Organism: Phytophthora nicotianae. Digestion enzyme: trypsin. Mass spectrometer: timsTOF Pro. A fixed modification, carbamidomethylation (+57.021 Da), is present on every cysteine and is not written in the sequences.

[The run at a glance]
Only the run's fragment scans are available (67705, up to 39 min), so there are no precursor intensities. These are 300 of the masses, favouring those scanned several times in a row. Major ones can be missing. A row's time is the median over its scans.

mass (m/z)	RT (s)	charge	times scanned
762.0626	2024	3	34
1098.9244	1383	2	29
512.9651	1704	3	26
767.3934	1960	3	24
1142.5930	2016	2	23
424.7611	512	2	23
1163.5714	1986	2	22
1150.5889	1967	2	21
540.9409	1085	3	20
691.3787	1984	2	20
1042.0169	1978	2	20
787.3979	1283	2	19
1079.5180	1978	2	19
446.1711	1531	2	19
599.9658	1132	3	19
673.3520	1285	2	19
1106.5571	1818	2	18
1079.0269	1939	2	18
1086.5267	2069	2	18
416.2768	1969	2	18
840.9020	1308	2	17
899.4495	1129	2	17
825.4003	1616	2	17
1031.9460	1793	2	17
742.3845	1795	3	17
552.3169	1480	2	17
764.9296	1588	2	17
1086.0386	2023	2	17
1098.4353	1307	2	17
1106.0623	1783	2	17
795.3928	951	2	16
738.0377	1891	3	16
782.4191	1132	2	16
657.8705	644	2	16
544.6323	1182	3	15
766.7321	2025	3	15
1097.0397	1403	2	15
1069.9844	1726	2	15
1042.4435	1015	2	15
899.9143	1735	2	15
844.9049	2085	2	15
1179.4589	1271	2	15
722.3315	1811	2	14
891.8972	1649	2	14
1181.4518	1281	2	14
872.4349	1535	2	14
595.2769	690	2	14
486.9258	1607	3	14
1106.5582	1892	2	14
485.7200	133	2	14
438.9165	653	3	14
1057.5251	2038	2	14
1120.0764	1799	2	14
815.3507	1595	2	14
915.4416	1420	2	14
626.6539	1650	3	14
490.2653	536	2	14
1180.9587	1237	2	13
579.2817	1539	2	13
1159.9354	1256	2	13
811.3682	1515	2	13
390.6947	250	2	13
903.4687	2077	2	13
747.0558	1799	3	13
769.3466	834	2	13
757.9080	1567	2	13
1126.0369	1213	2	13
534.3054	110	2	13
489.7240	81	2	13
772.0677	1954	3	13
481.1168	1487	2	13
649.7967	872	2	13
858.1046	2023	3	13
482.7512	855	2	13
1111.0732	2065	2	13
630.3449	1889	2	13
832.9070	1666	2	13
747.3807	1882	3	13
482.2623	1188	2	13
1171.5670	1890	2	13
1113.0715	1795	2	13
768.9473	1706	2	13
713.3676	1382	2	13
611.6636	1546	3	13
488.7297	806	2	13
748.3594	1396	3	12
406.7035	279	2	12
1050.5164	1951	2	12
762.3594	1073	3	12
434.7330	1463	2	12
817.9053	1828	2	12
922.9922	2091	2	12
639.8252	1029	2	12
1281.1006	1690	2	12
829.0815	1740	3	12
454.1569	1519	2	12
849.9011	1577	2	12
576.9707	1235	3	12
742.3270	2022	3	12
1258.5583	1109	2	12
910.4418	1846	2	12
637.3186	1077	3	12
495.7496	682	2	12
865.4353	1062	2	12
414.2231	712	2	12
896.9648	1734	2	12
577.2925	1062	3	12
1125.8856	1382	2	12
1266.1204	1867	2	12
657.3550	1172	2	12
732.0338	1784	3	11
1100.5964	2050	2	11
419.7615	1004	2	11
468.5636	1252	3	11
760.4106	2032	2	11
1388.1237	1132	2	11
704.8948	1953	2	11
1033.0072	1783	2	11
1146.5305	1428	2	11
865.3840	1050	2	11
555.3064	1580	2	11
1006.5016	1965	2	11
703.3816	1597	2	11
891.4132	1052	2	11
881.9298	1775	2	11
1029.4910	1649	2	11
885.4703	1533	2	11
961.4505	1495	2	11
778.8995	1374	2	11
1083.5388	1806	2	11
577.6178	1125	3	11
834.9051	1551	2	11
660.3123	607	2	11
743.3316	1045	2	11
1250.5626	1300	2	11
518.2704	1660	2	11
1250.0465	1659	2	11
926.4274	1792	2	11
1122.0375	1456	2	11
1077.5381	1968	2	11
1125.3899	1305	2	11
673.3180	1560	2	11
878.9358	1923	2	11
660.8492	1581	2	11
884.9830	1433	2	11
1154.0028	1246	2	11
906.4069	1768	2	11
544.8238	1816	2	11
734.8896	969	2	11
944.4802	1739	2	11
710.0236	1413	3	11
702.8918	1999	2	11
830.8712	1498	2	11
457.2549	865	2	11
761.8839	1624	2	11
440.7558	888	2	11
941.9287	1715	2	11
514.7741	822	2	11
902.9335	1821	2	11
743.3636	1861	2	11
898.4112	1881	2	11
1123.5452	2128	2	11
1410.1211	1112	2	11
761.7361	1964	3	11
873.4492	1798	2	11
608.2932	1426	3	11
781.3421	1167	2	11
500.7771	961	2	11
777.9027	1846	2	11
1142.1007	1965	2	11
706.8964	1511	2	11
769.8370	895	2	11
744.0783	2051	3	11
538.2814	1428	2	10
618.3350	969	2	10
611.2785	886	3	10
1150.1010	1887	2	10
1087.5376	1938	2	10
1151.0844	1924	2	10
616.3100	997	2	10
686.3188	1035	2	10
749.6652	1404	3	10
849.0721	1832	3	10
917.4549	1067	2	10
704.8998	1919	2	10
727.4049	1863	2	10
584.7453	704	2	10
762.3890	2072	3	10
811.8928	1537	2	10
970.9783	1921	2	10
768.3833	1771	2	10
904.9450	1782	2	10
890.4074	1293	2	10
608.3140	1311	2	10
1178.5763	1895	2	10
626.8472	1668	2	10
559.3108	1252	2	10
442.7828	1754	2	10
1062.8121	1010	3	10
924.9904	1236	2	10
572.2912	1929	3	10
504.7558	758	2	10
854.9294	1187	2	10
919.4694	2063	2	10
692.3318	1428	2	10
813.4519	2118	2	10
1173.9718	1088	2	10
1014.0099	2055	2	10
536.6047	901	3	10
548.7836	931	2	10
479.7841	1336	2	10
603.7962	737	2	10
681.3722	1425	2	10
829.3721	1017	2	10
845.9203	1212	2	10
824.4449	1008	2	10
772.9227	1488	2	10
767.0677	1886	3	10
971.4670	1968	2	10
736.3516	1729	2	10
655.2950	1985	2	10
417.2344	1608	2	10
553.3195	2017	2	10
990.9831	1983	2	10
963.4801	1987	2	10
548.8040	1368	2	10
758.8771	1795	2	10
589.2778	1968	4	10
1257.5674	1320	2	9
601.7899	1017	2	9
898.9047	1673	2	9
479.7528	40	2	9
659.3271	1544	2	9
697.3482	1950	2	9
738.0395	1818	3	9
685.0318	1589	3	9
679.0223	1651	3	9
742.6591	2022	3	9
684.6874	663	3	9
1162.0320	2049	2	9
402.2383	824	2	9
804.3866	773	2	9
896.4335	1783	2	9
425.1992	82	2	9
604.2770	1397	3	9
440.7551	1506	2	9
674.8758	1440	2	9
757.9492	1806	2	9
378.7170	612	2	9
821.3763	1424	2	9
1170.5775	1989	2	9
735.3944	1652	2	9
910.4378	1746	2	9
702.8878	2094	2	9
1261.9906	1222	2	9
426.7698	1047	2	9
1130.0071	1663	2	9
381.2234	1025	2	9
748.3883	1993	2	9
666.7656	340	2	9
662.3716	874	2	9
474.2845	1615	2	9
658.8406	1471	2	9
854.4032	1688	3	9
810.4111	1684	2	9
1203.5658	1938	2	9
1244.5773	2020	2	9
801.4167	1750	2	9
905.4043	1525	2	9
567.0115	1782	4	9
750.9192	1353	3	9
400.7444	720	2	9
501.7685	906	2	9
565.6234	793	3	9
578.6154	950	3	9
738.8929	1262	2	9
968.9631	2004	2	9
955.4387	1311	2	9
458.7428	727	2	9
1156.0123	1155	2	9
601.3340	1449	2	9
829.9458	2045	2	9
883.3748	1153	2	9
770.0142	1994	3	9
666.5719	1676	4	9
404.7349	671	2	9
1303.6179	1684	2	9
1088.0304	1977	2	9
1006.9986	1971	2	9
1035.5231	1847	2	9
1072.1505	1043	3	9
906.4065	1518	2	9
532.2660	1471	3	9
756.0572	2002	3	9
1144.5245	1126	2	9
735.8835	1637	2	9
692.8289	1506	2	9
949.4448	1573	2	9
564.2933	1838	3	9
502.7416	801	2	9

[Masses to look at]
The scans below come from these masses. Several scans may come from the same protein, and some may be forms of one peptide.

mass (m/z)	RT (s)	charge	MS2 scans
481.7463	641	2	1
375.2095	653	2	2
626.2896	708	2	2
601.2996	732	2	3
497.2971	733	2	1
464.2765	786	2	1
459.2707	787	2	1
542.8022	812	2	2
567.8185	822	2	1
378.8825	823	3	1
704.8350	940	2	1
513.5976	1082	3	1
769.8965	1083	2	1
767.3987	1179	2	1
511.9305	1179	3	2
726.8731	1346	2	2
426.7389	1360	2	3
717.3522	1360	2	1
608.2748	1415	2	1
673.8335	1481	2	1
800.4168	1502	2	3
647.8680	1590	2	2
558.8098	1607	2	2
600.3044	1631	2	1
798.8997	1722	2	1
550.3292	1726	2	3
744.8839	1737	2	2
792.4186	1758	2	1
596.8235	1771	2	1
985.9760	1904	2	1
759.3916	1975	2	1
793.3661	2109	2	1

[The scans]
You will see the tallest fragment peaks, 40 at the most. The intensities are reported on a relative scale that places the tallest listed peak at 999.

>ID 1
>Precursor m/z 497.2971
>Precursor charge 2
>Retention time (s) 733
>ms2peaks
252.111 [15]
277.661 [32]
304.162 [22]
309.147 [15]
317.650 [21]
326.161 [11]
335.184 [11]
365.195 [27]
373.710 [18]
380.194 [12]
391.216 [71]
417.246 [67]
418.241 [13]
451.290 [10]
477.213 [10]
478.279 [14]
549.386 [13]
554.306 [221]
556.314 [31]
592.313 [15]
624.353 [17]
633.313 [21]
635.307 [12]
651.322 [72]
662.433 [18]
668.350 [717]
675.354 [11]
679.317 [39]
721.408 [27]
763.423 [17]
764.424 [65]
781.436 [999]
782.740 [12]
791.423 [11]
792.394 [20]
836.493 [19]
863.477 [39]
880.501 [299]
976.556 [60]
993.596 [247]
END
Plausible peptides:
  LVINHLER, near certain
Ions assigned: y2 (304.162), y3 (417.246), y4 (554.306), y5 (668.350), y6 (781.436), y6²⁺ (391.216), y7 (880.501), y5-NH3 (651.322), y5-NH3²⁺ (326.161), y6-H2O (763.423), y7-NH3 (863.477), internal NH (252.111), internal INH (365.195), internal HLE (380.194), internal INHL (478.279)

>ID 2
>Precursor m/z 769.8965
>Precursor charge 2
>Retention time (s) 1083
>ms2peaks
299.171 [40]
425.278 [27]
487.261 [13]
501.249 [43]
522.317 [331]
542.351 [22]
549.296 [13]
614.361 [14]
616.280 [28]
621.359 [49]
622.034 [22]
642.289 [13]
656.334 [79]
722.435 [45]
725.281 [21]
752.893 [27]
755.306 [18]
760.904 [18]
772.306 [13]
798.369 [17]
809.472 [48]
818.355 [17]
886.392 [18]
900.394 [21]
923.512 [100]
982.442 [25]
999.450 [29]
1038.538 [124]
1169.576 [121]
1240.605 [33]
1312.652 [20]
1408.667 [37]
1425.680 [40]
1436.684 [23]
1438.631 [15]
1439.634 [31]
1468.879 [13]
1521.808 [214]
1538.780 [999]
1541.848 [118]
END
Plausible peptides:
  INAAMDNSTVPHLR, near certain
Ions assigned: y4 (522.317), y6 (722.435), y7 (809.472), y8 (923.512), y9 (1038.538), y10 (1169.576), y11 (1240.605), y12²⁺ (656.334), y13 (1425.680), b3 (299.171), b5 (501.249), b6 (616.280), y13-NH3 (1408.667), b9-H2O (900.394), b10-H2O (999.450), parent (1538.780)

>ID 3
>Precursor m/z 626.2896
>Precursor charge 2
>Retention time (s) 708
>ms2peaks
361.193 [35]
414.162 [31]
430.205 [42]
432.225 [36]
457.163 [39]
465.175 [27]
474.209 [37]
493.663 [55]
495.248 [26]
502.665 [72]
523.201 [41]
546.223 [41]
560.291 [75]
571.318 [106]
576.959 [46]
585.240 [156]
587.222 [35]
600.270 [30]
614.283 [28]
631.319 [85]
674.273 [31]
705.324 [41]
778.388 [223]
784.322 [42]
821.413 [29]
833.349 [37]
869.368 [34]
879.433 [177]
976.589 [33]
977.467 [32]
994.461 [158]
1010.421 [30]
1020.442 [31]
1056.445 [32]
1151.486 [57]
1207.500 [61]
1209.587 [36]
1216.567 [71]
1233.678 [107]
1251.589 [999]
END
Plausible peptides:
  EQDTFAQAADR, near certain
Ions assigned: y4 (432.225), y6 (631.319), y7 (778.388), y8 (879.433), y9 (994.461), y6-NH3 (614.283), b4-NH3 (457.163), b6-H2O (674.273)

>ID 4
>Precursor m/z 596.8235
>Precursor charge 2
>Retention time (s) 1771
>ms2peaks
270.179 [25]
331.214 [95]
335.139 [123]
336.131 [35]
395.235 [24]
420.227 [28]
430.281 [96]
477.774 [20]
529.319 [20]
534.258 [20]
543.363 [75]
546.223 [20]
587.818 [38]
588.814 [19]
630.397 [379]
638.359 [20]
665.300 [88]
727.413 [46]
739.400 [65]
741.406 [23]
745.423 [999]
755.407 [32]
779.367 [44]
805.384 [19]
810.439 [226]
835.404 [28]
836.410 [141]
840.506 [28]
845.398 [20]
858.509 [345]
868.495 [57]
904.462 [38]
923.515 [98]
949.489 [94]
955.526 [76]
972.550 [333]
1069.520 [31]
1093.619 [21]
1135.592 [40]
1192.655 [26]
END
Plausible peptides:
  GYNIDSLVVGR, near certain
Ions assigned: y3 (331.214), y4 (430.281), y5 (543.363), y6 (630.397), y7 (745.423), y8 (858.509), y9 (972.550), b3 (335.139), y7-H2O (727.413), y8-H2O (840.506), y9-NH3 (955.526), y9-H2O²⁺ (477.774), b5-NH3 (546.223), b8-NH3 (845.398), parent-H2O²⁺ (587.818)

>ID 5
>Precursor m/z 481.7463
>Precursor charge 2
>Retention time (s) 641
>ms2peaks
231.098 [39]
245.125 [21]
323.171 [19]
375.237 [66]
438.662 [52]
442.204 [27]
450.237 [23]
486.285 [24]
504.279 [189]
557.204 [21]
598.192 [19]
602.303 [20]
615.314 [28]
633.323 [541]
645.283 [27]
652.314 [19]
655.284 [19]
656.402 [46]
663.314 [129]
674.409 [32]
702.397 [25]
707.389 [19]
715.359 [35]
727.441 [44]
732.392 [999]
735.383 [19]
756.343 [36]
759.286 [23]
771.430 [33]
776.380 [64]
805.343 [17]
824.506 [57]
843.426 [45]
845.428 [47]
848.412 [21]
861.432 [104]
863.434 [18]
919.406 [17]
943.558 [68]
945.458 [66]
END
Plausible peptides:
  TEVEELSR, near certain
Ions assigned: y3 (375.237), y4 (504.279), y5 (633.323), y6 (732.392), y7 (861.432), b2 (231.098), y2-NH3 (245.125), y5-H2O (615.314), y6-NH3 (715.359), y7-H2O (843.426)

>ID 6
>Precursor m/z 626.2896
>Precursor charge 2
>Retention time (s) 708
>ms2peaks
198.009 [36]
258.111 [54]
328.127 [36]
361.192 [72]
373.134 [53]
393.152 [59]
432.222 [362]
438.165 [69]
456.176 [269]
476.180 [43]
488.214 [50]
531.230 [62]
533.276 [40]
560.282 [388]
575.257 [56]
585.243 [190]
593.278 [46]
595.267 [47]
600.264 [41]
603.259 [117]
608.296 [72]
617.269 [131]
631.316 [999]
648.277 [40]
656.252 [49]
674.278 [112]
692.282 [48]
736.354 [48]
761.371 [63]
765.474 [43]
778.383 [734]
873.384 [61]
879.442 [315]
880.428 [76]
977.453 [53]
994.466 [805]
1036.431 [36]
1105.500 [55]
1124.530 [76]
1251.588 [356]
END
Same precursor as scan 3 and at about the same time. Shared peaks include scan 3's y4, y6, y7, y8 and y9.
Plausible peptides:
  EQDTFAQAADR, near certain
Ions assigned: y4 (432.222), y5 (560.282), y6 (631.316), y7 (778.383), y8 (879.442), y9 (994.466), b2 (258.111), b3 (373.134), b6 (692.282), y7-NH3 (761.371), y10-NH3 (1105.500), b4-H2O (456.176), b6-H2O (674.278), b8-H2O (873.384), parent-H2O²⁺ (617.269)

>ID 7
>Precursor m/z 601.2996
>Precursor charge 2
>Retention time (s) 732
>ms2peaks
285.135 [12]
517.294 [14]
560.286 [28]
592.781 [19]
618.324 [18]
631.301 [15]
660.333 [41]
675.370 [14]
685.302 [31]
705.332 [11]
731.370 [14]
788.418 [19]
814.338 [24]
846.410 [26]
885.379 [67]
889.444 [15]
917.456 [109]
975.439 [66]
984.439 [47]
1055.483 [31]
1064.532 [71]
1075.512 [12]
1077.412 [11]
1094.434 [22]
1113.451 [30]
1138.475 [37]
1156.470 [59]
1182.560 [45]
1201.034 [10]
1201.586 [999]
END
Plausible peptides:
  HFEGVDEAVAK, near certain
Ions assigned: y5 (517.294), y8 (788.418), y9 (917.456), y10 (1064.532), b2 (285.135), b6 (685.302), b7 (814.338), b8 (885.379), b9 (984.439), b10 (1055.483), parent-NH3²⁺ (592.781), parent (1201.586)

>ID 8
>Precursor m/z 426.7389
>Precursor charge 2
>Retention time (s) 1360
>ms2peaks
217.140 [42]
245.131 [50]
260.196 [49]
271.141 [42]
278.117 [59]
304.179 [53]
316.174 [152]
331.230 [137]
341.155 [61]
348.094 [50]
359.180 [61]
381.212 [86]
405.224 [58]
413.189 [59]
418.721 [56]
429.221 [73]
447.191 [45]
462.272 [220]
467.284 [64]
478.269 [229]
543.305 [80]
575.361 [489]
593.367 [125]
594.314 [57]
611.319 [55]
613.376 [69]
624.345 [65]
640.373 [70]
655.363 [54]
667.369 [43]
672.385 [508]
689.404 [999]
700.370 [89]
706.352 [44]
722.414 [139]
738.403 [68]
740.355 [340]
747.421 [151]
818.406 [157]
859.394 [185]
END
Plausible peptides:
  YNLMAIK, near certain
Ions assigned: y2 (260.196), y3 (331.230), y4 (462.272), y5 (575.361), y6 (689.404), b2 (278.117), b6 (706.352), y6-NH3 (672.385), internal LM (245.131)

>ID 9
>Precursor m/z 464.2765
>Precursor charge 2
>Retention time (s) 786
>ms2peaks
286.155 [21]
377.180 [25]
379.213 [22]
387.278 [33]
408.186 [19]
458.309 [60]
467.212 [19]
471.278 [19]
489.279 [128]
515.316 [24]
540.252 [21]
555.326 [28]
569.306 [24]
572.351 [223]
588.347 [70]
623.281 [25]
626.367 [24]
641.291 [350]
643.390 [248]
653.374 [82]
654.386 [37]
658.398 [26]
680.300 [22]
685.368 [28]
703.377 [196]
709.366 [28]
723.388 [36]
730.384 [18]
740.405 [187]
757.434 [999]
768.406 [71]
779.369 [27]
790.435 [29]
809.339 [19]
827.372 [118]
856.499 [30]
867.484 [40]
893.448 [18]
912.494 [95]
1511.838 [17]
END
Plausible peptides:
  AVNANALVR, near certain
Ions assigned: y3 (387.278), y4 (458.309), y5 (572.351), y6 (643.390), y7 (757.434), y8 (856.499), y5-NH3 (555.326), y6-NH3 (626.367), y7-NH3 (740.405)

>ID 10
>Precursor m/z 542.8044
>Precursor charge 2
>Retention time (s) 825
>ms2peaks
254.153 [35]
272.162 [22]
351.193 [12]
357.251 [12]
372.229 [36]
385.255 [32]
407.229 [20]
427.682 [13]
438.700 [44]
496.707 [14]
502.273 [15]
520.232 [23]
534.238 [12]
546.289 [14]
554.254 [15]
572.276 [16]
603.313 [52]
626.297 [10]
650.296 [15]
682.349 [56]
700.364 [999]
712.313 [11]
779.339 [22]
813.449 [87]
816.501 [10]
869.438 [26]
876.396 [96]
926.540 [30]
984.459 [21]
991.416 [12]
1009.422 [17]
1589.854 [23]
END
Plausible peptides:
  ASILPGSSPQK, near certain
Ions assigned: y3 (372.229), y5 (546.289), y6 (603.313), y7 (700.364), y8 (813.449), y8²⁺ (407.229), y9 (926.540), b3 (272.162), y7-H2O (682.349), b3-H2O (254.153)

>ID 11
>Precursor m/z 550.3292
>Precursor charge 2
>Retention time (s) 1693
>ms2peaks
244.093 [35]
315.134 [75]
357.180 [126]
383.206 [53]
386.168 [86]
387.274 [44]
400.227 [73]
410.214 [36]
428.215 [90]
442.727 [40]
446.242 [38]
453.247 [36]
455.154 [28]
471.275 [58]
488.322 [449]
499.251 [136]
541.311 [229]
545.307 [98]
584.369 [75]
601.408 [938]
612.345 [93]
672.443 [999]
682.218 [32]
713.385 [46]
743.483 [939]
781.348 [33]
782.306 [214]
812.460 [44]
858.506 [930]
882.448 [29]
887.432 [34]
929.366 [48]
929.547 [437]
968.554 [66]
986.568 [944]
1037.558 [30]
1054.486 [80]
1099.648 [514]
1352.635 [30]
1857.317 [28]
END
Plausible peptides:
  LGADAAITVLR, near certain
Ions assigned: y3 (387.274), y4 (488.322), y5 (601.408), y6 (672.443), y7 (743.483), y8 (858.506), y9 (929.547), y10 (986.568), b4 (357.180), b5 (428.215), b6 (499.251), b7 (612.345), b8 (713.385), b9 (812.460), y10-H2O (968.554), parent (1099.648), internal GAD (244.093), internal GADA (315.134)

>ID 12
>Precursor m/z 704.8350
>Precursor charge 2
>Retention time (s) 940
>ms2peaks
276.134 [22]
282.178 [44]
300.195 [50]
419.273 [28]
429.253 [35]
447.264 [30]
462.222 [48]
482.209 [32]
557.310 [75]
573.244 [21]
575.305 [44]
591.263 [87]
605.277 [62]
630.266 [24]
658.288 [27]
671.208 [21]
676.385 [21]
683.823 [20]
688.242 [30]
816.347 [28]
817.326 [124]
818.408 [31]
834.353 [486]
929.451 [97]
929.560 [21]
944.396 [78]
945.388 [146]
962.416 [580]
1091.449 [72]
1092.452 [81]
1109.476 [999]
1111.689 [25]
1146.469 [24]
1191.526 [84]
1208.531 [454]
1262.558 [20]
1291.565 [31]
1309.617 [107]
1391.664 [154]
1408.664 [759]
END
Plausible peptides:
  VTVFQQDEEDAK, near certain
Ions assigned: y4 (462.222), y5 (591.263), y7 (834.353), y8 (962.416), y9 (1109.476), y10 (1208.531), y11 (1309.617), b3 (300.195), b4 (447.264), b7 (818.408), b10 (1191.526), b11 (1262.558), y5-H2O (573.244), y7-H2O (816.347), y7-NH3 (817.326), y8-H2O (944.396), y8-NH3 (945.388), y9-H2O (1091.449), y9-NH3 (1092.452), y11-H2O (1291.565), b3-H2O (282.178), b4-H2O (429.253), b5-H2O (557.310), b8-H2O (929.451), parent (1408.664), internal FQ (276.134)

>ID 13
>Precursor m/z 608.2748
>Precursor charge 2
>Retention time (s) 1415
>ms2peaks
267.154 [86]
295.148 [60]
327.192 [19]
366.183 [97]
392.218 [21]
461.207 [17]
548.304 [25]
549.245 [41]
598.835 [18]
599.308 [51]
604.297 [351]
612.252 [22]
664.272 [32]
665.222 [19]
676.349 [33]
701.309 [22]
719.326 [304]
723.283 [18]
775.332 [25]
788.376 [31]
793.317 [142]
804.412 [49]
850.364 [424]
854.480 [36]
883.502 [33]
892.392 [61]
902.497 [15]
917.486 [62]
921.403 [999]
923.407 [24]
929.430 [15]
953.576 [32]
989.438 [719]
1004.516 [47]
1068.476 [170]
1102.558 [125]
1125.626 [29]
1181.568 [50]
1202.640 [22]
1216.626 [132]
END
Plausible peptides:
  FFAMDPDSSAK, near certain
Ions assigned: y4 (392.218), y6 (604.297), y7 (719.326), y8 (850.364), y9 (921.403), y9²⁺ (461.207), y10 (1068.476), b2 (295.148), b3 (366.183), b5 (612.252), y7-H2O (701.309), a2 (267.154)

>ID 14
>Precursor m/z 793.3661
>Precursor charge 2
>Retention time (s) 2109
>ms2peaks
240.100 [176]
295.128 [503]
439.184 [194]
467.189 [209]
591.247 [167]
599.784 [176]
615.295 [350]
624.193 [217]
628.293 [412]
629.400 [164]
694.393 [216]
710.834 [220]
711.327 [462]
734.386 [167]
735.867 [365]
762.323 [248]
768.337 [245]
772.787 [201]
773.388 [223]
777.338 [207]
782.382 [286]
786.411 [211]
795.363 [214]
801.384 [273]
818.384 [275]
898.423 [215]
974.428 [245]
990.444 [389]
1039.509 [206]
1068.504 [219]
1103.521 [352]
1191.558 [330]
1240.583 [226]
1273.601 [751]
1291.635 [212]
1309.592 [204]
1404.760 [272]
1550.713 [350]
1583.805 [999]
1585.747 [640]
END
Plausible peptides:
  STSVTDNLGDLSTFE, very likely
Ions assigned: y2 (295.128), y6 (711.327), y7 (768.337), b8 (818.384), b10 (990.444), b11 (1103.521), b13-H2O (1273.601)

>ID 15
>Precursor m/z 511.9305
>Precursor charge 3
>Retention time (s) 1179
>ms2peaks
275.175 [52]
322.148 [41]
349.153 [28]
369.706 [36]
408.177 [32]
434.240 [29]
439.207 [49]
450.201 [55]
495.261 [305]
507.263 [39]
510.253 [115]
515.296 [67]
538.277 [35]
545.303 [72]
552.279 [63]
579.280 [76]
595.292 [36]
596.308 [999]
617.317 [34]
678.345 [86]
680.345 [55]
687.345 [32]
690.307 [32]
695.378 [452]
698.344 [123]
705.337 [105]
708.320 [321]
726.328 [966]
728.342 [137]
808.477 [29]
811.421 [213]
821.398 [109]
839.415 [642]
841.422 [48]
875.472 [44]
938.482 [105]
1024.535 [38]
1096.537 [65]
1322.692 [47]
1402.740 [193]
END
Plausible peptides:
  MGLHASEIVTGYQK, near certain
Ions assigned: y2 (275.175), y4 (495.261), y5 (596.308), y6 (695.378), y9 (1024.535), y13 (1402.740), b5 (510.253), b7 (726.328), b8 (839.415), b9 (938.482), y6-NH3 (678.345), b6-H2O (579.280), b7-H2O (708.320), b8-H2O (821.398), a8 (811.421), internal GYQ (349.153), internal TGYQ (450.201)

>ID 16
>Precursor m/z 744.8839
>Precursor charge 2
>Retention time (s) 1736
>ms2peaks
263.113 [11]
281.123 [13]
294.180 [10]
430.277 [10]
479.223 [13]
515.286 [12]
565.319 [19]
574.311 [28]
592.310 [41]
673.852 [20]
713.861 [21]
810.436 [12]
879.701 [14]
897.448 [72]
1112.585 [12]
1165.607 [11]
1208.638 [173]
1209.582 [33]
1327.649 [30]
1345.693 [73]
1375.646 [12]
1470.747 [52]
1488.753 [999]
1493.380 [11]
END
Plausible peptides:
  (ac)-THPTIPLYGYER, very likely
Ions assigned: y7 (897.448), y10 (1208.638), y11 (1345.693), b2 (281.123), b4 (479.223), b5 (592.310), b2-H2O (263.113), parent (1488.753)

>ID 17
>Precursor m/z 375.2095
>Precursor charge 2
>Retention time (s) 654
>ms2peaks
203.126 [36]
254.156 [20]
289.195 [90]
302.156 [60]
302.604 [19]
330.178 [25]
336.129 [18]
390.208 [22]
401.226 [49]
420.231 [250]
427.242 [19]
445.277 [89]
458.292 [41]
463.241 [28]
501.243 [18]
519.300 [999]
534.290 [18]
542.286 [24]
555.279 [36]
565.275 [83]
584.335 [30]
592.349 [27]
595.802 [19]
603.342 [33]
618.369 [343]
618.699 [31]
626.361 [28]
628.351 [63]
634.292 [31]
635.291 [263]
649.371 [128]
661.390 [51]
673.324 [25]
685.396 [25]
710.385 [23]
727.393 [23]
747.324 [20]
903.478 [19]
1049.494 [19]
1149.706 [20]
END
Plausible peptides:
  MVVMAAK, likely
Ions assigned: y4 (420.231), y5 (519.300), y6 (618.369), b3 (330.178), internal VMA (302.156)

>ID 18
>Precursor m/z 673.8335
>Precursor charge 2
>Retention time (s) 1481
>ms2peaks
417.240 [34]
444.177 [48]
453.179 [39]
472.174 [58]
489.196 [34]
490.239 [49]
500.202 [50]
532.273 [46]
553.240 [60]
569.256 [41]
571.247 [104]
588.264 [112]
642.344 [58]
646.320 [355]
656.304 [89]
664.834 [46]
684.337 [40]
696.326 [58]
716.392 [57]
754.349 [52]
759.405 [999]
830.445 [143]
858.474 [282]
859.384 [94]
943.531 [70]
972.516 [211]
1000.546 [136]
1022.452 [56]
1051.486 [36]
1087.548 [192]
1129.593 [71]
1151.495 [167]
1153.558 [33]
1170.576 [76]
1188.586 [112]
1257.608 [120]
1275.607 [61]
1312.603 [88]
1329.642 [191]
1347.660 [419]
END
Plausible peptides:
  ASTDNVLNDIER, near certain
Ions assigned: y3 (417.240), y4 (532.273), y5 (646.320), y6 (759.405), y7 (858.474), y8 (972.516), y9 (1087.548), y10 (1188.586), y11 (1275.607), b5 (489.196), b6 (588.264), y10-H2O (1170.576), y11-H2O (1257.608), b5-NH3 (472.174), b6-NH3 (571.247), parent-H2O²⁺ (664.834)

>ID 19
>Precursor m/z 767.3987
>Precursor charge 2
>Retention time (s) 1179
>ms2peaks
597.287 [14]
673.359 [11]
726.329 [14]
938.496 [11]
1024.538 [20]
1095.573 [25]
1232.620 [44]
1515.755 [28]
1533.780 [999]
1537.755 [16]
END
Same neutral mass as scan 15, in a different charge state and at about the same time. The peaks in common include scan 15's b7, b9 and y9.
Plausible peptides:
  MGLHASEIVTGYQK, very likely
Ions assigned: y9 (1024.538), y10 (1095.573), y11 (1232.620), y12²⁺ (673.359), b6 (597.287), b7 (726.329), b9 (938.496), parent (1533.780)

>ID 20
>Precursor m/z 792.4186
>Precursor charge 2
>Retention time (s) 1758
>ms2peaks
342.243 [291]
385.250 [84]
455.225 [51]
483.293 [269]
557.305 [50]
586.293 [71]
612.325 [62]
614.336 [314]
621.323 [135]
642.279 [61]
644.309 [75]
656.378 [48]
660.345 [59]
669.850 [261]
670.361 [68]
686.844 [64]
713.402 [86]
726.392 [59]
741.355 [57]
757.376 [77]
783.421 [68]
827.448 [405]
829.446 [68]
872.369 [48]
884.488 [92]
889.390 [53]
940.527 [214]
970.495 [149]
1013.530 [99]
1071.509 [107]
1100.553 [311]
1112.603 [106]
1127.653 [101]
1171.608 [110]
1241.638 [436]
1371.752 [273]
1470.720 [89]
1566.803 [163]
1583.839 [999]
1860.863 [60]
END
Plausible peptides:
  LVAEACLNVMPAAPK, near certain
Ions assigned: y5 (483.293), y6 (614.336), y7 (713.402), y8 (827.448), y9 (940.527), y10 (1100.553), y11 (1171.608), y11²⁺ (586.293), y14 (1470.720), b6 (644.309), b9 (970.495), parent-H2O²⁺ (783.421), parent (1583.839)

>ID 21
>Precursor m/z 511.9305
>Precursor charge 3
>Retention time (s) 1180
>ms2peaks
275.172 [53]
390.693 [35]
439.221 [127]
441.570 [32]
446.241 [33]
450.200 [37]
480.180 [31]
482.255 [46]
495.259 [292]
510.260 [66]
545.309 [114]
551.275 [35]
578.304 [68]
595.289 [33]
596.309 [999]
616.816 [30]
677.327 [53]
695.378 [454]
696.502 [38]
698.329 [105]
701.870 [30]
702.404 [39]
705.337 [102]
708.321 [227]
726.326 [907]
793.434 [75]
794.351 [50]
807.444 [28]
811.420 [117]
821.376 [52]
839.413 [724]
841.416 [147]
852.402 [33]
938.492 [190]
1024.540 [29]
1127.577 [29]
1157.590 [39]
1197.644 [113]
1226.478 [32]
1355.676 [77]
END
The same precursor as scan 15 and at about the same time. Shared peaks include that scan's b7, b8, b9, y2, y4, y5, y6 and y9.
Plausible peptides:
  MGLHASEIVTGYQK, near certain
Ions assigned: y2 (275.172), y4 (495.259), y5 (596.309), y6 (695.378), y9 (1024.540), y11²⁺ (616.816), y13²⁺ (701.870), b4 (439.221), b5 (510.260), b7 (726.326), b8 (839.413), b9 (938.492), y5-H2O (578.304), b7-H2O (708.321), a5 (482.255), a7 (698.329), a8 (811.420), internal TGYQ (450.200)

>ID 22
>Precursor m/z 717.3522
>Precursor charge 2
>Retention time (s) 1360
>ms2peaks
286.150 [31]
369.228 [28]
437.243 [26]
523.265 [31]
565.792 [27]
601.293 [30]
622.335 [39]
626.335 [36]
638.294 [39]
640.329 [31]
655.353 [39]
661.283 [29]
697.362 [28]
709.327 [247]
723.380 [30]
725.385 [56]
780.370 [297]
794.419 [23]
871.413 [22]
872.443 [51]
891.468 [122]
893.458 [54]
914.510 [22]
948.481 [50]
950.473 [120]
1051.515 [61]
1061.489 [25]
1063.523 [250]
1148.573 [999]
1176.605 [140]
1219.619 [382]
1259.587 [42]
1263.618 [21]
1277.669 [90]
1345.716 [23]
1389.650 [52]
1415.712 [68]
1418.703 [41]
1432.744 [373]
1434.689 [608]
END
Plausible peptides:
  DVAPTGLAADYNAR, near certain
Ions assigned: y4 (523.265), y5 (638.294), y6 (709.327), y7 (780.370), y8 (893.458), y9 (950.473), y10 (1051.515), y11 (1148.573), y12 (1219.619), b8 (725.385), b13 (1259.587), y11-H2O²⁺ (565.792), y12-H2O²⁺ (601.293)

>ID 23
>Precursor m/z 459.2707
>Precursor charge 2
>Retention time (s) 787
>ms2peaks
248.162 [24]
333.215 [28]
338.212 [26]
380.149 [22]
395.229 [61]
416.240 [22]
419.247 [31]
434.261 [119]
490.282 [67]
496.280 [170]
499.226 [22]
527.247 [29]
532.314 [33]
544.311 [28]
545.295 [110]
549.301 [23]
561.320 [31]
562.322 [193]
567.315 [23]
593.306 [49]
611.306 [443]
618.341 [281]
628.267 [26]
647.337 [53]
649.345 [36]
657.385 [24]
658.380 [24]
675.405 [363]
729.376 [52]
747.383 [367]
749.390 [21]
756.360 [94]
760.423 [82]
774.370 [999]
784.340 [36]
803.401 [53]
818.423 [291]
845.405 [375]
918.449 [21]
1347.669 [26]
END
Plausible peptides:
  EILQTVSK, very likely
Ions assigned: y3 (333.215), y4 (434.261), y5 (562.322), y6 (675.405), y6²⁺ (338.212), y5-H2O (544.311), y5-NH3 (545.295), y6-NH3 (658.380), b5-H2O (567.315)

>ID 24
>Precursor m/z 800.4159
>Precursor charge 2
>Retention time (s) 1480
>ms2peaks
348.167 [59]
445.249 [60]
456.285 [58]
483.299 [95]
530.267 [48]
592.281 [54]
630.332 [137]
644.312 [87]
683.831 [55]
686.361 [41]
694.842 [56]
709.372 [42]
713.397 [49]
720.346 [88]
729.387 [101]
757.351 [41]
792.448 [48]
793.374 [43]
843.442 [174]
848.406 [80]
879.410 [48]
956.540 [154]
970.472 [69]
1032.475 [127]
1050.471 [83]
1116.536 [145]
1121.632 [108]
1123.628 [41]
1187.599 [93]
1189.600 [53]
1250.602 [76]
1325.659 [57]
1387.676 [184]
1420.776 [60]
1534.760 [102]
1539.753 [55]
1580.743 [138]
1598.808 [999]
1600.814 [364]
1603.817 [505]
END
Against scan 20, the neutral mass is about 15.99 Da heavier. The peaks in common include that scan's b6 and y5. Shifted by that mass: that scan's y6 to 630.332, y7 to 729.387, y8 to 843.442, y9 to 956.540, y11 to 1187.599.
Plausible peptides:
  LVAEACLNVM(ox)PAAPK, near certain
Ions assigned: y5 (483.299), y6 (630.332), y7 (729.387), y8 (843.442), y9 (956.540), y11 (1187.599), y13 (1387.676), b6 (644.312)

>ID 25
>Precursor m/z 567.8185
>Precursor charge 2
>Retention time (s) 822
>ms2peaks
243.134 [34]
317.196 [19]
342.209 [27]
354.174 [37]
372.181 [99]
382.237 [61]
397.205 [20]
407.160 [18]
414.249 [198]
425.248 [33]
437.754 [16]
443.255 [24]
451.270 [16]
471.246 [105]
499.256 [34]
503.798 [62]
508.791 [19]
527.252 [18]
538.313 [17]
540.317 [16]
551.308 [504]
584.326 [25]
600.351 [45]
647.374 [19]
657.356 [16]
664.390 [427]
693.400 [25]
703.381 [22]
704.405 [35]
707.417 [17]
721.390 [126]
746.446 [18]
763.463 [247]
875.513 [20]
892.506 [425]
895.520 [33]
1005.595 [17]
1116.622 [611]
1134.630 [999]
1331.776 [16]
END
Plausible peptides:
  ELEVIHPAAR, near certain
Ions assigned: y3 (317.196), y4 (414.249), y5 (551.308), y6 (664.390), y7 (763.463), y7²⁺ (382.237), y8 (892.506), y9 (1005.595), b2 (243.134), b3 (372.181), b4 (471.246), b5 (584.326), b6 (721.390), y6-NH3 (647.374), y7-NH3 (746.446), y8-H2O²⁺ (437.754), b3-H2O (354.174), b6-H2O (703.381), a4 (443.255), a6 (693.400), parent (1134.630)

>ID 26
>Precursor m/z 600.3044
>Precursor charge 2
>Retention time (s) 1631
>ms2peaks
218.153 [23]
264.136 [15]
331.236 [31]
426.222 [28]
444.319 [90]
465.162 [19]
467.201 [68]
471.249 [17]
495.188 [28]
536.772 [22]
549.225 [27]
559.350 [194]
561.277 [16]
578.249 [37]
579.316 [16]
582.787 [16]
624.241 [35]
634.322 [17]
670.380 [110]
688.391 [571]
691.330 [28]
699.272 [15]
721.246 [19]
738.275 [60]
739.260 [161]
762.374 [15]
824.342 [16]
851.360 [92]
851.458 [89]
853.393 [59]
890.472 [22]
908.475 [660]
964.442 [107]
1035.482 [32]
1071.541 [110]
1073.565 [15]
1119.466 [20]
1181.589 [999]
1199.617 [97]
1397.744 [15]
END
Plausible peptides:
  QYGYEDLLAK, near certain
Ions assigned: y2 (218.153), y3 (331.236), y4 (444.319), y5 (559.350), y6 (688.391), y7 (851.458), y8 (908.475), y9 (1071.541), y6-H2O (670.380), y8-H2O (890.472), b4-NH3 (495.188), b5-NH3 (624.241), b6-H2O (738.275), b6-NH3 (739.260), b7-H2O (851.360), b8-H2O (964.442), b9-H2O (1035.482), a2 (264.136), internal GYED (465.162), internal EDLL (471.249)

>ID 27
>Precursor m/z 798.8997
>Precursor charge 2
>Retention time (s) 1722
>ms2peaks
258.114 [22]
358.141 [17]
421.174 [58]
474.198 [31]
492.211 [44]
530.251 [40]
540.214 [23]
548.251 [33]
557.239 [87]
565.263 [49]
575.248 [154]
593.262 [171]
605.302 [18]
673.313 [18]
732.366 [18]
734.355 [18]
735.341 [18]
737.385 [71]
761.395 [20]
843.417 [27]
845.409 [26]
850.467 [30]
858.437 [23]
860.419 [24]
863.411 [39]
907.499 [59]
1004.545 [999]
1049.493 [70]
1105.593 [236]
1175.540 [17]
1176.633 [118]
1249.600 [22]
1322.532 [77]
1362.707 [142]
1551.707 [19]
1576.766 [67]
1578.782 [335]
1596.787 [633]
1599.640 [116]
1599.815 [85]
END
Plausible peptides:
  SFGEATPGLDQYAIK, near certain
Ions assigned: y6 (737.385), y7 (850.467), y8 (907.499), y9 (1004.545), y10 (1105.593), y11 (1176.633), y13 (1362.707), b4 (421.174), b5 (492.211), b6 (593.262), b9 (860.419), b5-H2O (474.198), b6-H2O (575.248), a6 (565.263)

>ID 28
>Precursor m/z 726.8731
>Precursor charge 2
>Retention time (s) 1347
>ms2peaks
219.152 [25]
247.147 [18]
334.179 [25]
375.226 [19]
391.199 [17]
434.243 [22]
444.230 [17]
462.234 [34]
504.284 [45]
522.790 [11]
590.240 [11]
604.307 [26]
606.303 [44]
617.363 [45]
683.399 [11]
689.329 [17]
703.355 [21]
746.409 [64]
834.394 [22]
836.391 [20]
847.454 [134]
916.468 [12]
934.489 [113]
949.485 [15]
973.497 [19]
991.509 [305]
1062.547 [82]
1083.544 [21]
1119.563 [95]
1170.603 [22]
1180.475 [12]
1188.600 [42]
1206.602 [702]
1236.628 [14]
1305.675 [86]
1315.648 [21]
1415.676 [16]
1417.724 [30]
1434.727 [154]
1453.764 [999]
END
Plausible peptides:
  FVSGAGSTEIELSR, near certain
Ions assigned: y4 (504.284), y5 (617.363), y6 (746.409), y7 (847.454), y8 (934.489), y9 (991.509), y10 (1062.547), y11 (1119.563), y12 (1206.602), y13 (1305.675), b2 (247.147), b3 (334.179), b4 (391.199), b5 (462.234), b9 (836.391), y8-H2O (916.468), y9-H2O (973.497), y12-H2O (1188.600), b5-H2O (444.230), b8-H2O (689.329), a2 (219.152), a5 (434.243)

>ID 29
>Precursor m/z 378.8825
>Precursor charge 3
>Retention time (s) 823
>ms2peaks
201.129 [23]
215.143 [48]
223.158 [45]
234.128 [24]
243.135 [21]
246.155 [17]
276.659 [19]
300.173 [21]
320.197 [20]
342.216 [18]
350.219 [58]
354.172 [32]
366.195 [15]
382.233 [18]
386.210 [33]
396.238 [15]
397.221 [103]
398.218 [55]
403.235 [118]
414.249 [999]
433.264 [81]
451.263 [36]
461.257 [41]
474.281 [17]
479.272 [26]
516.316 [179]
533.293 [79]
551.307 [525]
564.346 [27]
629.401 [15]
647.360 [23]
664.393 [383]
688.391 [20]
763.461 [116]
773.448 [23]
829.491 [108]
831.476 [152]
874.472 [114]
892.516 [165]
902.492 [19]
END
The same neutral mass as scan 25, in a different charge state and at about the same time. Recurring here: that scan's b2, y4, y5, y6, y7, y7²⁺ and y8.
Plausible peptides:
  ELEVIHPAAR, near certain
Ions assigned: y2 (246.155), y4 (414.249), y5 (551.307), y6 (664.393), y7 (763.461), y7²⁺ (382.233), y8 (892.516), b2 (243.135), y4-H2O (396.238), y4-NH3 (397.221), y6-NH3 (647.360), b3-H2O (354.172), a2 (215.143), internal VIH (350.219)

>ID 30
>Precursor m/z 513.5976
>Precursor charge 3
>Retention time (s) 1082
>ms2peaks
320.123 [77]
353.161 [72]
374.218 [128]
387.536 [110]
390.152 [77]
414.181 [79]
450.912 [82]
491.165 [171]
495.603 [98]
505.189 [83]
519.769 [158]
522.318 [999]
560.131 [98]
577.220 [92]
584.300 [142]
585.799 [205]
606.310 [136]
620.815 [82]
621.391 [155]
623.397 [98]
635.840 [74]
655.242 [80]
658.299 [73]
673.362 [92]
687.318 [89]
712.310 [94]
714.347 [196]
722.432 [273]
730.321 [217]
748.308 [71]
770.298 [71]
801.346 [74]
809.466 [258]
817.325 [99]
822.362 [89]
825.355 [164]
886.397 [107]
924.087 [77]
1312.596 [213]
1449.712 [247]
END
Same neutral mass as scan 2, at another charge and at about the same time. Shared peaks include that scan's y4, y6 and y7.
Plausible peptides:
  INAAMDNSTVPHLR, very likely
Ions assigned: y4 (522.318), y5 (621.391), y6 (722.432), y7 (809.466), y9²⁺ (519.769), y11²⁺ (620.815), b7 (730.321), b7-H2O (712.310)

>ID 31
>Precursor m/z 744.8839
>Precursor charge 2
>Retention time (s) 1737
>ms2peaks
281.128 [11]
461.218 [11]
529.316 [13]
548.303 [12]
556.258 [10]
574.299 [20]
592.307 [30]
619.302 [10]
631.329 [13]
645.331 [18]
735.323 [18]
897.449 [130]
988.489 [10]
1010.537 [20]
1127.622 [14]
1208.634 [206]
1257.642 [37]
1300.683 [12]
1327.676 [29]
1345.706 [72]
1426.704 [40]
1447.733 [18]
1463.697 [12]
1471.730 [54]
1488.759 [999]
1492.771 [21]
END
The same precursor as scan 16 and at about the same time. Shared peaks include that scan's b2, b5, y7, y10 and y11.
Plausible peptides:
  (ac)-THPTIPLYGYER, very likely
Ions assigned: y7 (897.449), y8 (1010.537), y10 (1208.634), y11 (1345.706), b2 (281.128), b5 (592.307), y11-H2O (1327.676), b4-H2O (461.218), b5-H2O (574.299), parent (1488.759)

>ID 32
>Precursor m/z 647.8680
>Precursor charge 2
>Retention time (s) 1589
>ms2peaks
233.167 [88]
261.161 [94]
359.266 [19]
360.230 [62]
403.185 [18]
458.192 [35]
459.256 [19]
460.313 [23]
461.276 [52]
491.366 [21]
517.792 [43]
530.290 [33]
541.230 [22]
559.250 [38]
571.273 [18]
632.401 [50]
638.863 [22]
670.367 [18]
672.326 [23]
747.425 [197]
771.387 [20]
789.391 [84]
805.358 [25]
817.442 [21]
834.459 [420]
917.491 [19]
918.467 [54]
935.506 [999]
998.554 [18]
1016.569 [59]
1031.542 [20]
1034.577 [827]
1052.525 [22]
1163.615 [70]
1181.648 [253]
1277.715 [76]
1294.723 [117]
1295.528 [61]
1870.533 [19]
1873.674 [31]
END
Plausible peptides:
  IFVTSDTATIVK, near certain
Ions assigned: y3 (359.266), y4 (460.313), y6 (632.401), y7 (747.425), y8 (834.459), y9 (935.506), y10 (1034.577), y10²⁺ (517.792), y11 (1181.648), b2 (261.161), b3 (360.230), b4 (461.276), y8-NH3 (817.442), y9-H2O (917.491), y9-H2O²⁺ (459.256), y10-H2O (1016.569), b9-H2O (918.467), b10-H2O (1031.542), a2 (233.167), parent-H2O²⁺ (638.863), parent (1294.723), internal VTSD (403.185)

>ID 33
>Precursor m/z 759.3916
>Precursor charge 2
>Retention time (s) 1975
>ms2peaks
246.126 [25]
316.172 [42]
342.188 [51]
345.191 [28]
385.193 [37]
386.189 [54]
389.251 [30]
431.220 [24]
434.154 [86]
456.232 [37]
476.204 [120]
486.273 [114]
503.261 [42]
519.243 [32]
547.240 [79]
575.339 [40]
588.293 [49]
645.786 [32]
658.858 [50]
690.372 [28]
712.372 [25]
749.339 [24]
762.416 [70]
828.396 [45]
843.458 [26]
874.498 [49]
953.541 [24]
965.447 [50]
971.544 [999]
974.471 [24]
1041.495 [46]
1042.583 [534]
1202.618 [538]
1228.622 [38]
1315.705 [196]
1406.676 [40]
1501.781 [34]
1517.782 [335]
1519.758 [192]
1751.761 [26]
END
Plausible peptides:
  AMICAPLADVSELK, near certain
Ions assigned: y5 (575.339), y6 (690.372), y8 (874.498), y9 (971.544), y9²⁺ (486.273), y10 (1042.583), y11 (1202.618), y12 (1315.705), b3 (316.172), b4 (476.204), b5 (547.240), y9-H2O (953.541), a5 (519.243), parent (1517.782)

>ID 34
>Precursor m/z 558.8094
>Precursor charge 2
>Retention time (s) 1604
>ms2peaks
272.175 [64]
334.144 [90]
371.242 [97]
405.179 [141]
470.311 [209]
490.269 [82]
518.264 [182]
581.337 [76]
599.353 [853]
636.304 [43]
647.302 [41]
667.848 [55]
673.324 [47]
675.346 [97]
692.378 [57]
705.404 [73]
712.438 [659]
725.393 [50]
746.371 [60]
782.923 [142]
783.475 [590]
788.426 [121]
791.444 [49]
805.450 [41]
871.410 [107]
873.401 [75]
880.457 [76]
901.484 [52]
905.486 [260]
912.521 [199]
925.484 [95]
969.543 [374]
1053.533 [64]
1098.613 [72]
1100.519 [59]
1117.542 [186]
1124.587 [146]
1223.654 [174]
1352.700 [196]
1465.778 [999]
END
Plausible peptides:
  FGEAIEVVPR, near certain
Ions assigned: y2 (272.175), y3 (371.242), y4 (470.311), y5 (599.353), y6 (712.438), y7 (783.475), y8 (912.521), y9 (969.543), b3 (334.144), b4 (405.179), b5 (518.264), b6 (647.302), b7 (746.371), y5-H2O (581.337), a5 (490.269)

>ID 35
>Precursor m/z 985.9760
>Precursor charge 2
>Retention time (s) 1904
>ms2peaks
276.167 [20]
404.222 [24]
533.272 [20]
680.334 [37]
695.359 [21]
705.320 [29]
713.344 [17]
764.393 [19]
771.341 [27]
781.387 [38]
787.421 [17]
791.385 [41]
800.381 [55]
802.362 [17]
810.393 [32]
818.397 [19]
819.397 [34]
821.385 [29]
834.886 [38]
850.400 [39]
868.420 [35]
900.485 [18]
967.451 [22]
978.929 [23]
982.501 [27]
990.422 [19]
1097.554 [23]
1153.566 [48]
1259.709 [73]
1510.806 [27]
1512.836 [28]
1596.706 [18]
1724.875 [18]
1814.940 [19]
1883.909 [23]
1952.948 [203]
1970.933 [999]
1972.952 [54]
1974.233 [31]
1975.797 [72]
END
Against scan 14, this peptide measures about 385.22 Da heavier. The peaks in common include that scan's b8 and b10. Moved by the same mass: that scan's y2 to 680.334 (y6 here), y7 to 1153.566 (y11 here).
Plausible peptides:
  STSVTDNLGDLSTFEGATR, near certain
Ions assigned: y2 (276.167), y4 (404.222), y5 (533.272), y6 (680.334), y7 (781.387), y8 (868.420), y11 (1153.566), y18 (1883.909), b8 (818.397), b10 (990.422), y8-H2O (850.400), b8-H2O (800.381), parent (1970.933)

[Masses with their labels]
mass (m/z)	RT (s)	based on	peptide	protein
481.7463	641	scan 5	TEVEELSR	Acetolactate synthase, small subunit (W2KQH3)
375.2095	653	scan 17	MVVMAAK (uncertain)	CCT-theta (W2FXR2), if the peptide is right
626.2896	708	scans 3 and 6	EQDTFAQAADR	Uncharacterized protein (A0A0W8D017)
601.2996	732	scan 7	HFEGVDEAVAK	CCT-theta (W2FXR2)
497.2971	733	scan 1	LVINHLER	CCT-theta (W2FXR2)
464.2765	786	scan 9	AVNANALVR	CCT-theta (W2FXR2)
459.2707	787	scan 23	EILQTVSK	Uncharacterized protein (A0A0W8D017)
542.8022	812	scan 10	ASILPGSSPQK	Uncharacterized protein (A0A0W8D017)
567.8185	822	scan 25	ELEVIHPAAR	CCT-theta (W2FXR2)
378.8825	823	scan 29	ELEVIHPAAR	CCT-theta (W2FXR2)
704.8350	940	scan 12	VTVFQQDEEDAK	CCT-theta (W2FXR2)
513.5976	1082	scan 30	INAAMDNSTVPHLR	Uncharacterized protein (A0A0W8D017)
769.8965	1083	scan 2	INAAMDNSTVPHLR	Uncharacterized protein (A0A0W8D017)
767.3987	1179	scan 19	MGLHASEIVTGYQK	CCT-theta (W2FXR2)
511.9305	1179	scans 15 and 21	MGLHASEIVTGYQK	CCT-theta (W2FXR2)
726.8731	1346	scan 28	FVSGAGSTEIELSR	CCT-theta (W2FXR2)
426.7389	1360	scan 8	YNLMAIK	CCT-theta (W2FXR2)
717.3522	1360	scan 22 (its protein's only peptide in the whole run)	DVAPTGLAADYNAR	Uncharacterized protein (A0A0W8C113) (rests on one peptide)
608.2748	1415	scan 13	FFAMDPDSSAK	Uncharacterized protein (A0A0W8D017)
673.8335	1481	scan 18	ASTDNVLNDIER	CCT-theta (W2FXR2)
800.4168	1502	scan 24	LVAEACLNVM(ox)PAAPK	CCT-theta (W2FXR2)
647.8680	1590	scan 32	IFVTSDTATIVK	CCT-theta (W2FXR2)
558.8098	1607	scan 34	FGEAIEVVPR	CCT-theta (W2FXR2)
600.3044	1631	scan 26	QYGYEDLLAK	CCT-theta (W2FXR2)
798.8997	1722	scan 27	SFGEATPGLDQYAIK	CCT-theta (W2FXR2)
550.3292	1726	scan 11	LGADAAITVLR	CCT-theta (W2FXR2)
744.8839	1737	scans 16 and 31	(ac)-THPTIPLYGYER	Uncharacterized protein (A0A0W8D017)
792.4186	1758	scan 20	LVAEACLNVMPAAPK	CCT-theta (W2FXR2)
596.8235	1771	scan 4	GYNIDSLVVGR	Acetolactate synthase, small subunit (W2KQH3)
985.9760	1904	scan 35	STSVTDNLGDLSTFEGATR	Acetolactate synthase, small subunit (W2KQH3)
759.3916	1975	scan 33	AMICAPLADVSELK	Uncharacterized protein (A0A0W8D017)
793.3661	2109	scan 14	STSVTDNLGDLSTFE	Acetolactate synthase, small subunit (W2KQH3)

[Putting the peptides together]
- Scans 1, 7, 8, 9, 11, 12, 15, 18, 19, 20, 21, 24, 25, 26, 27, 28, 29, 32 and 34: 15 peptides of CCT-theta (L914_18331, W2FXR2). These scans cover residues 42-52, 76-105, 142-155, 193-217, 332-338, 351-359, 384-395, 403-414, 432-445, 449-463, 465-474 and 536-546 of its 564 residues. Scan 17 may belong here too.
- Scans 2, 3, 6, 10, 13, 16, 23, 30, 31 and 33: 7 peptides of Uncharacterized protein (AM587_10005897, A0A0W8D017). These scans cover residues 304-326, 360-384, 405-418, 475-482 and 815-825 of its 869 residues.
- Scans 4, 5, 14 and 35: 4 peptides of Acetolactate synthase, small subunit (L914_13541, W2KQH3). These scans cover residues 68-86 and 227-245 of its 264 residues.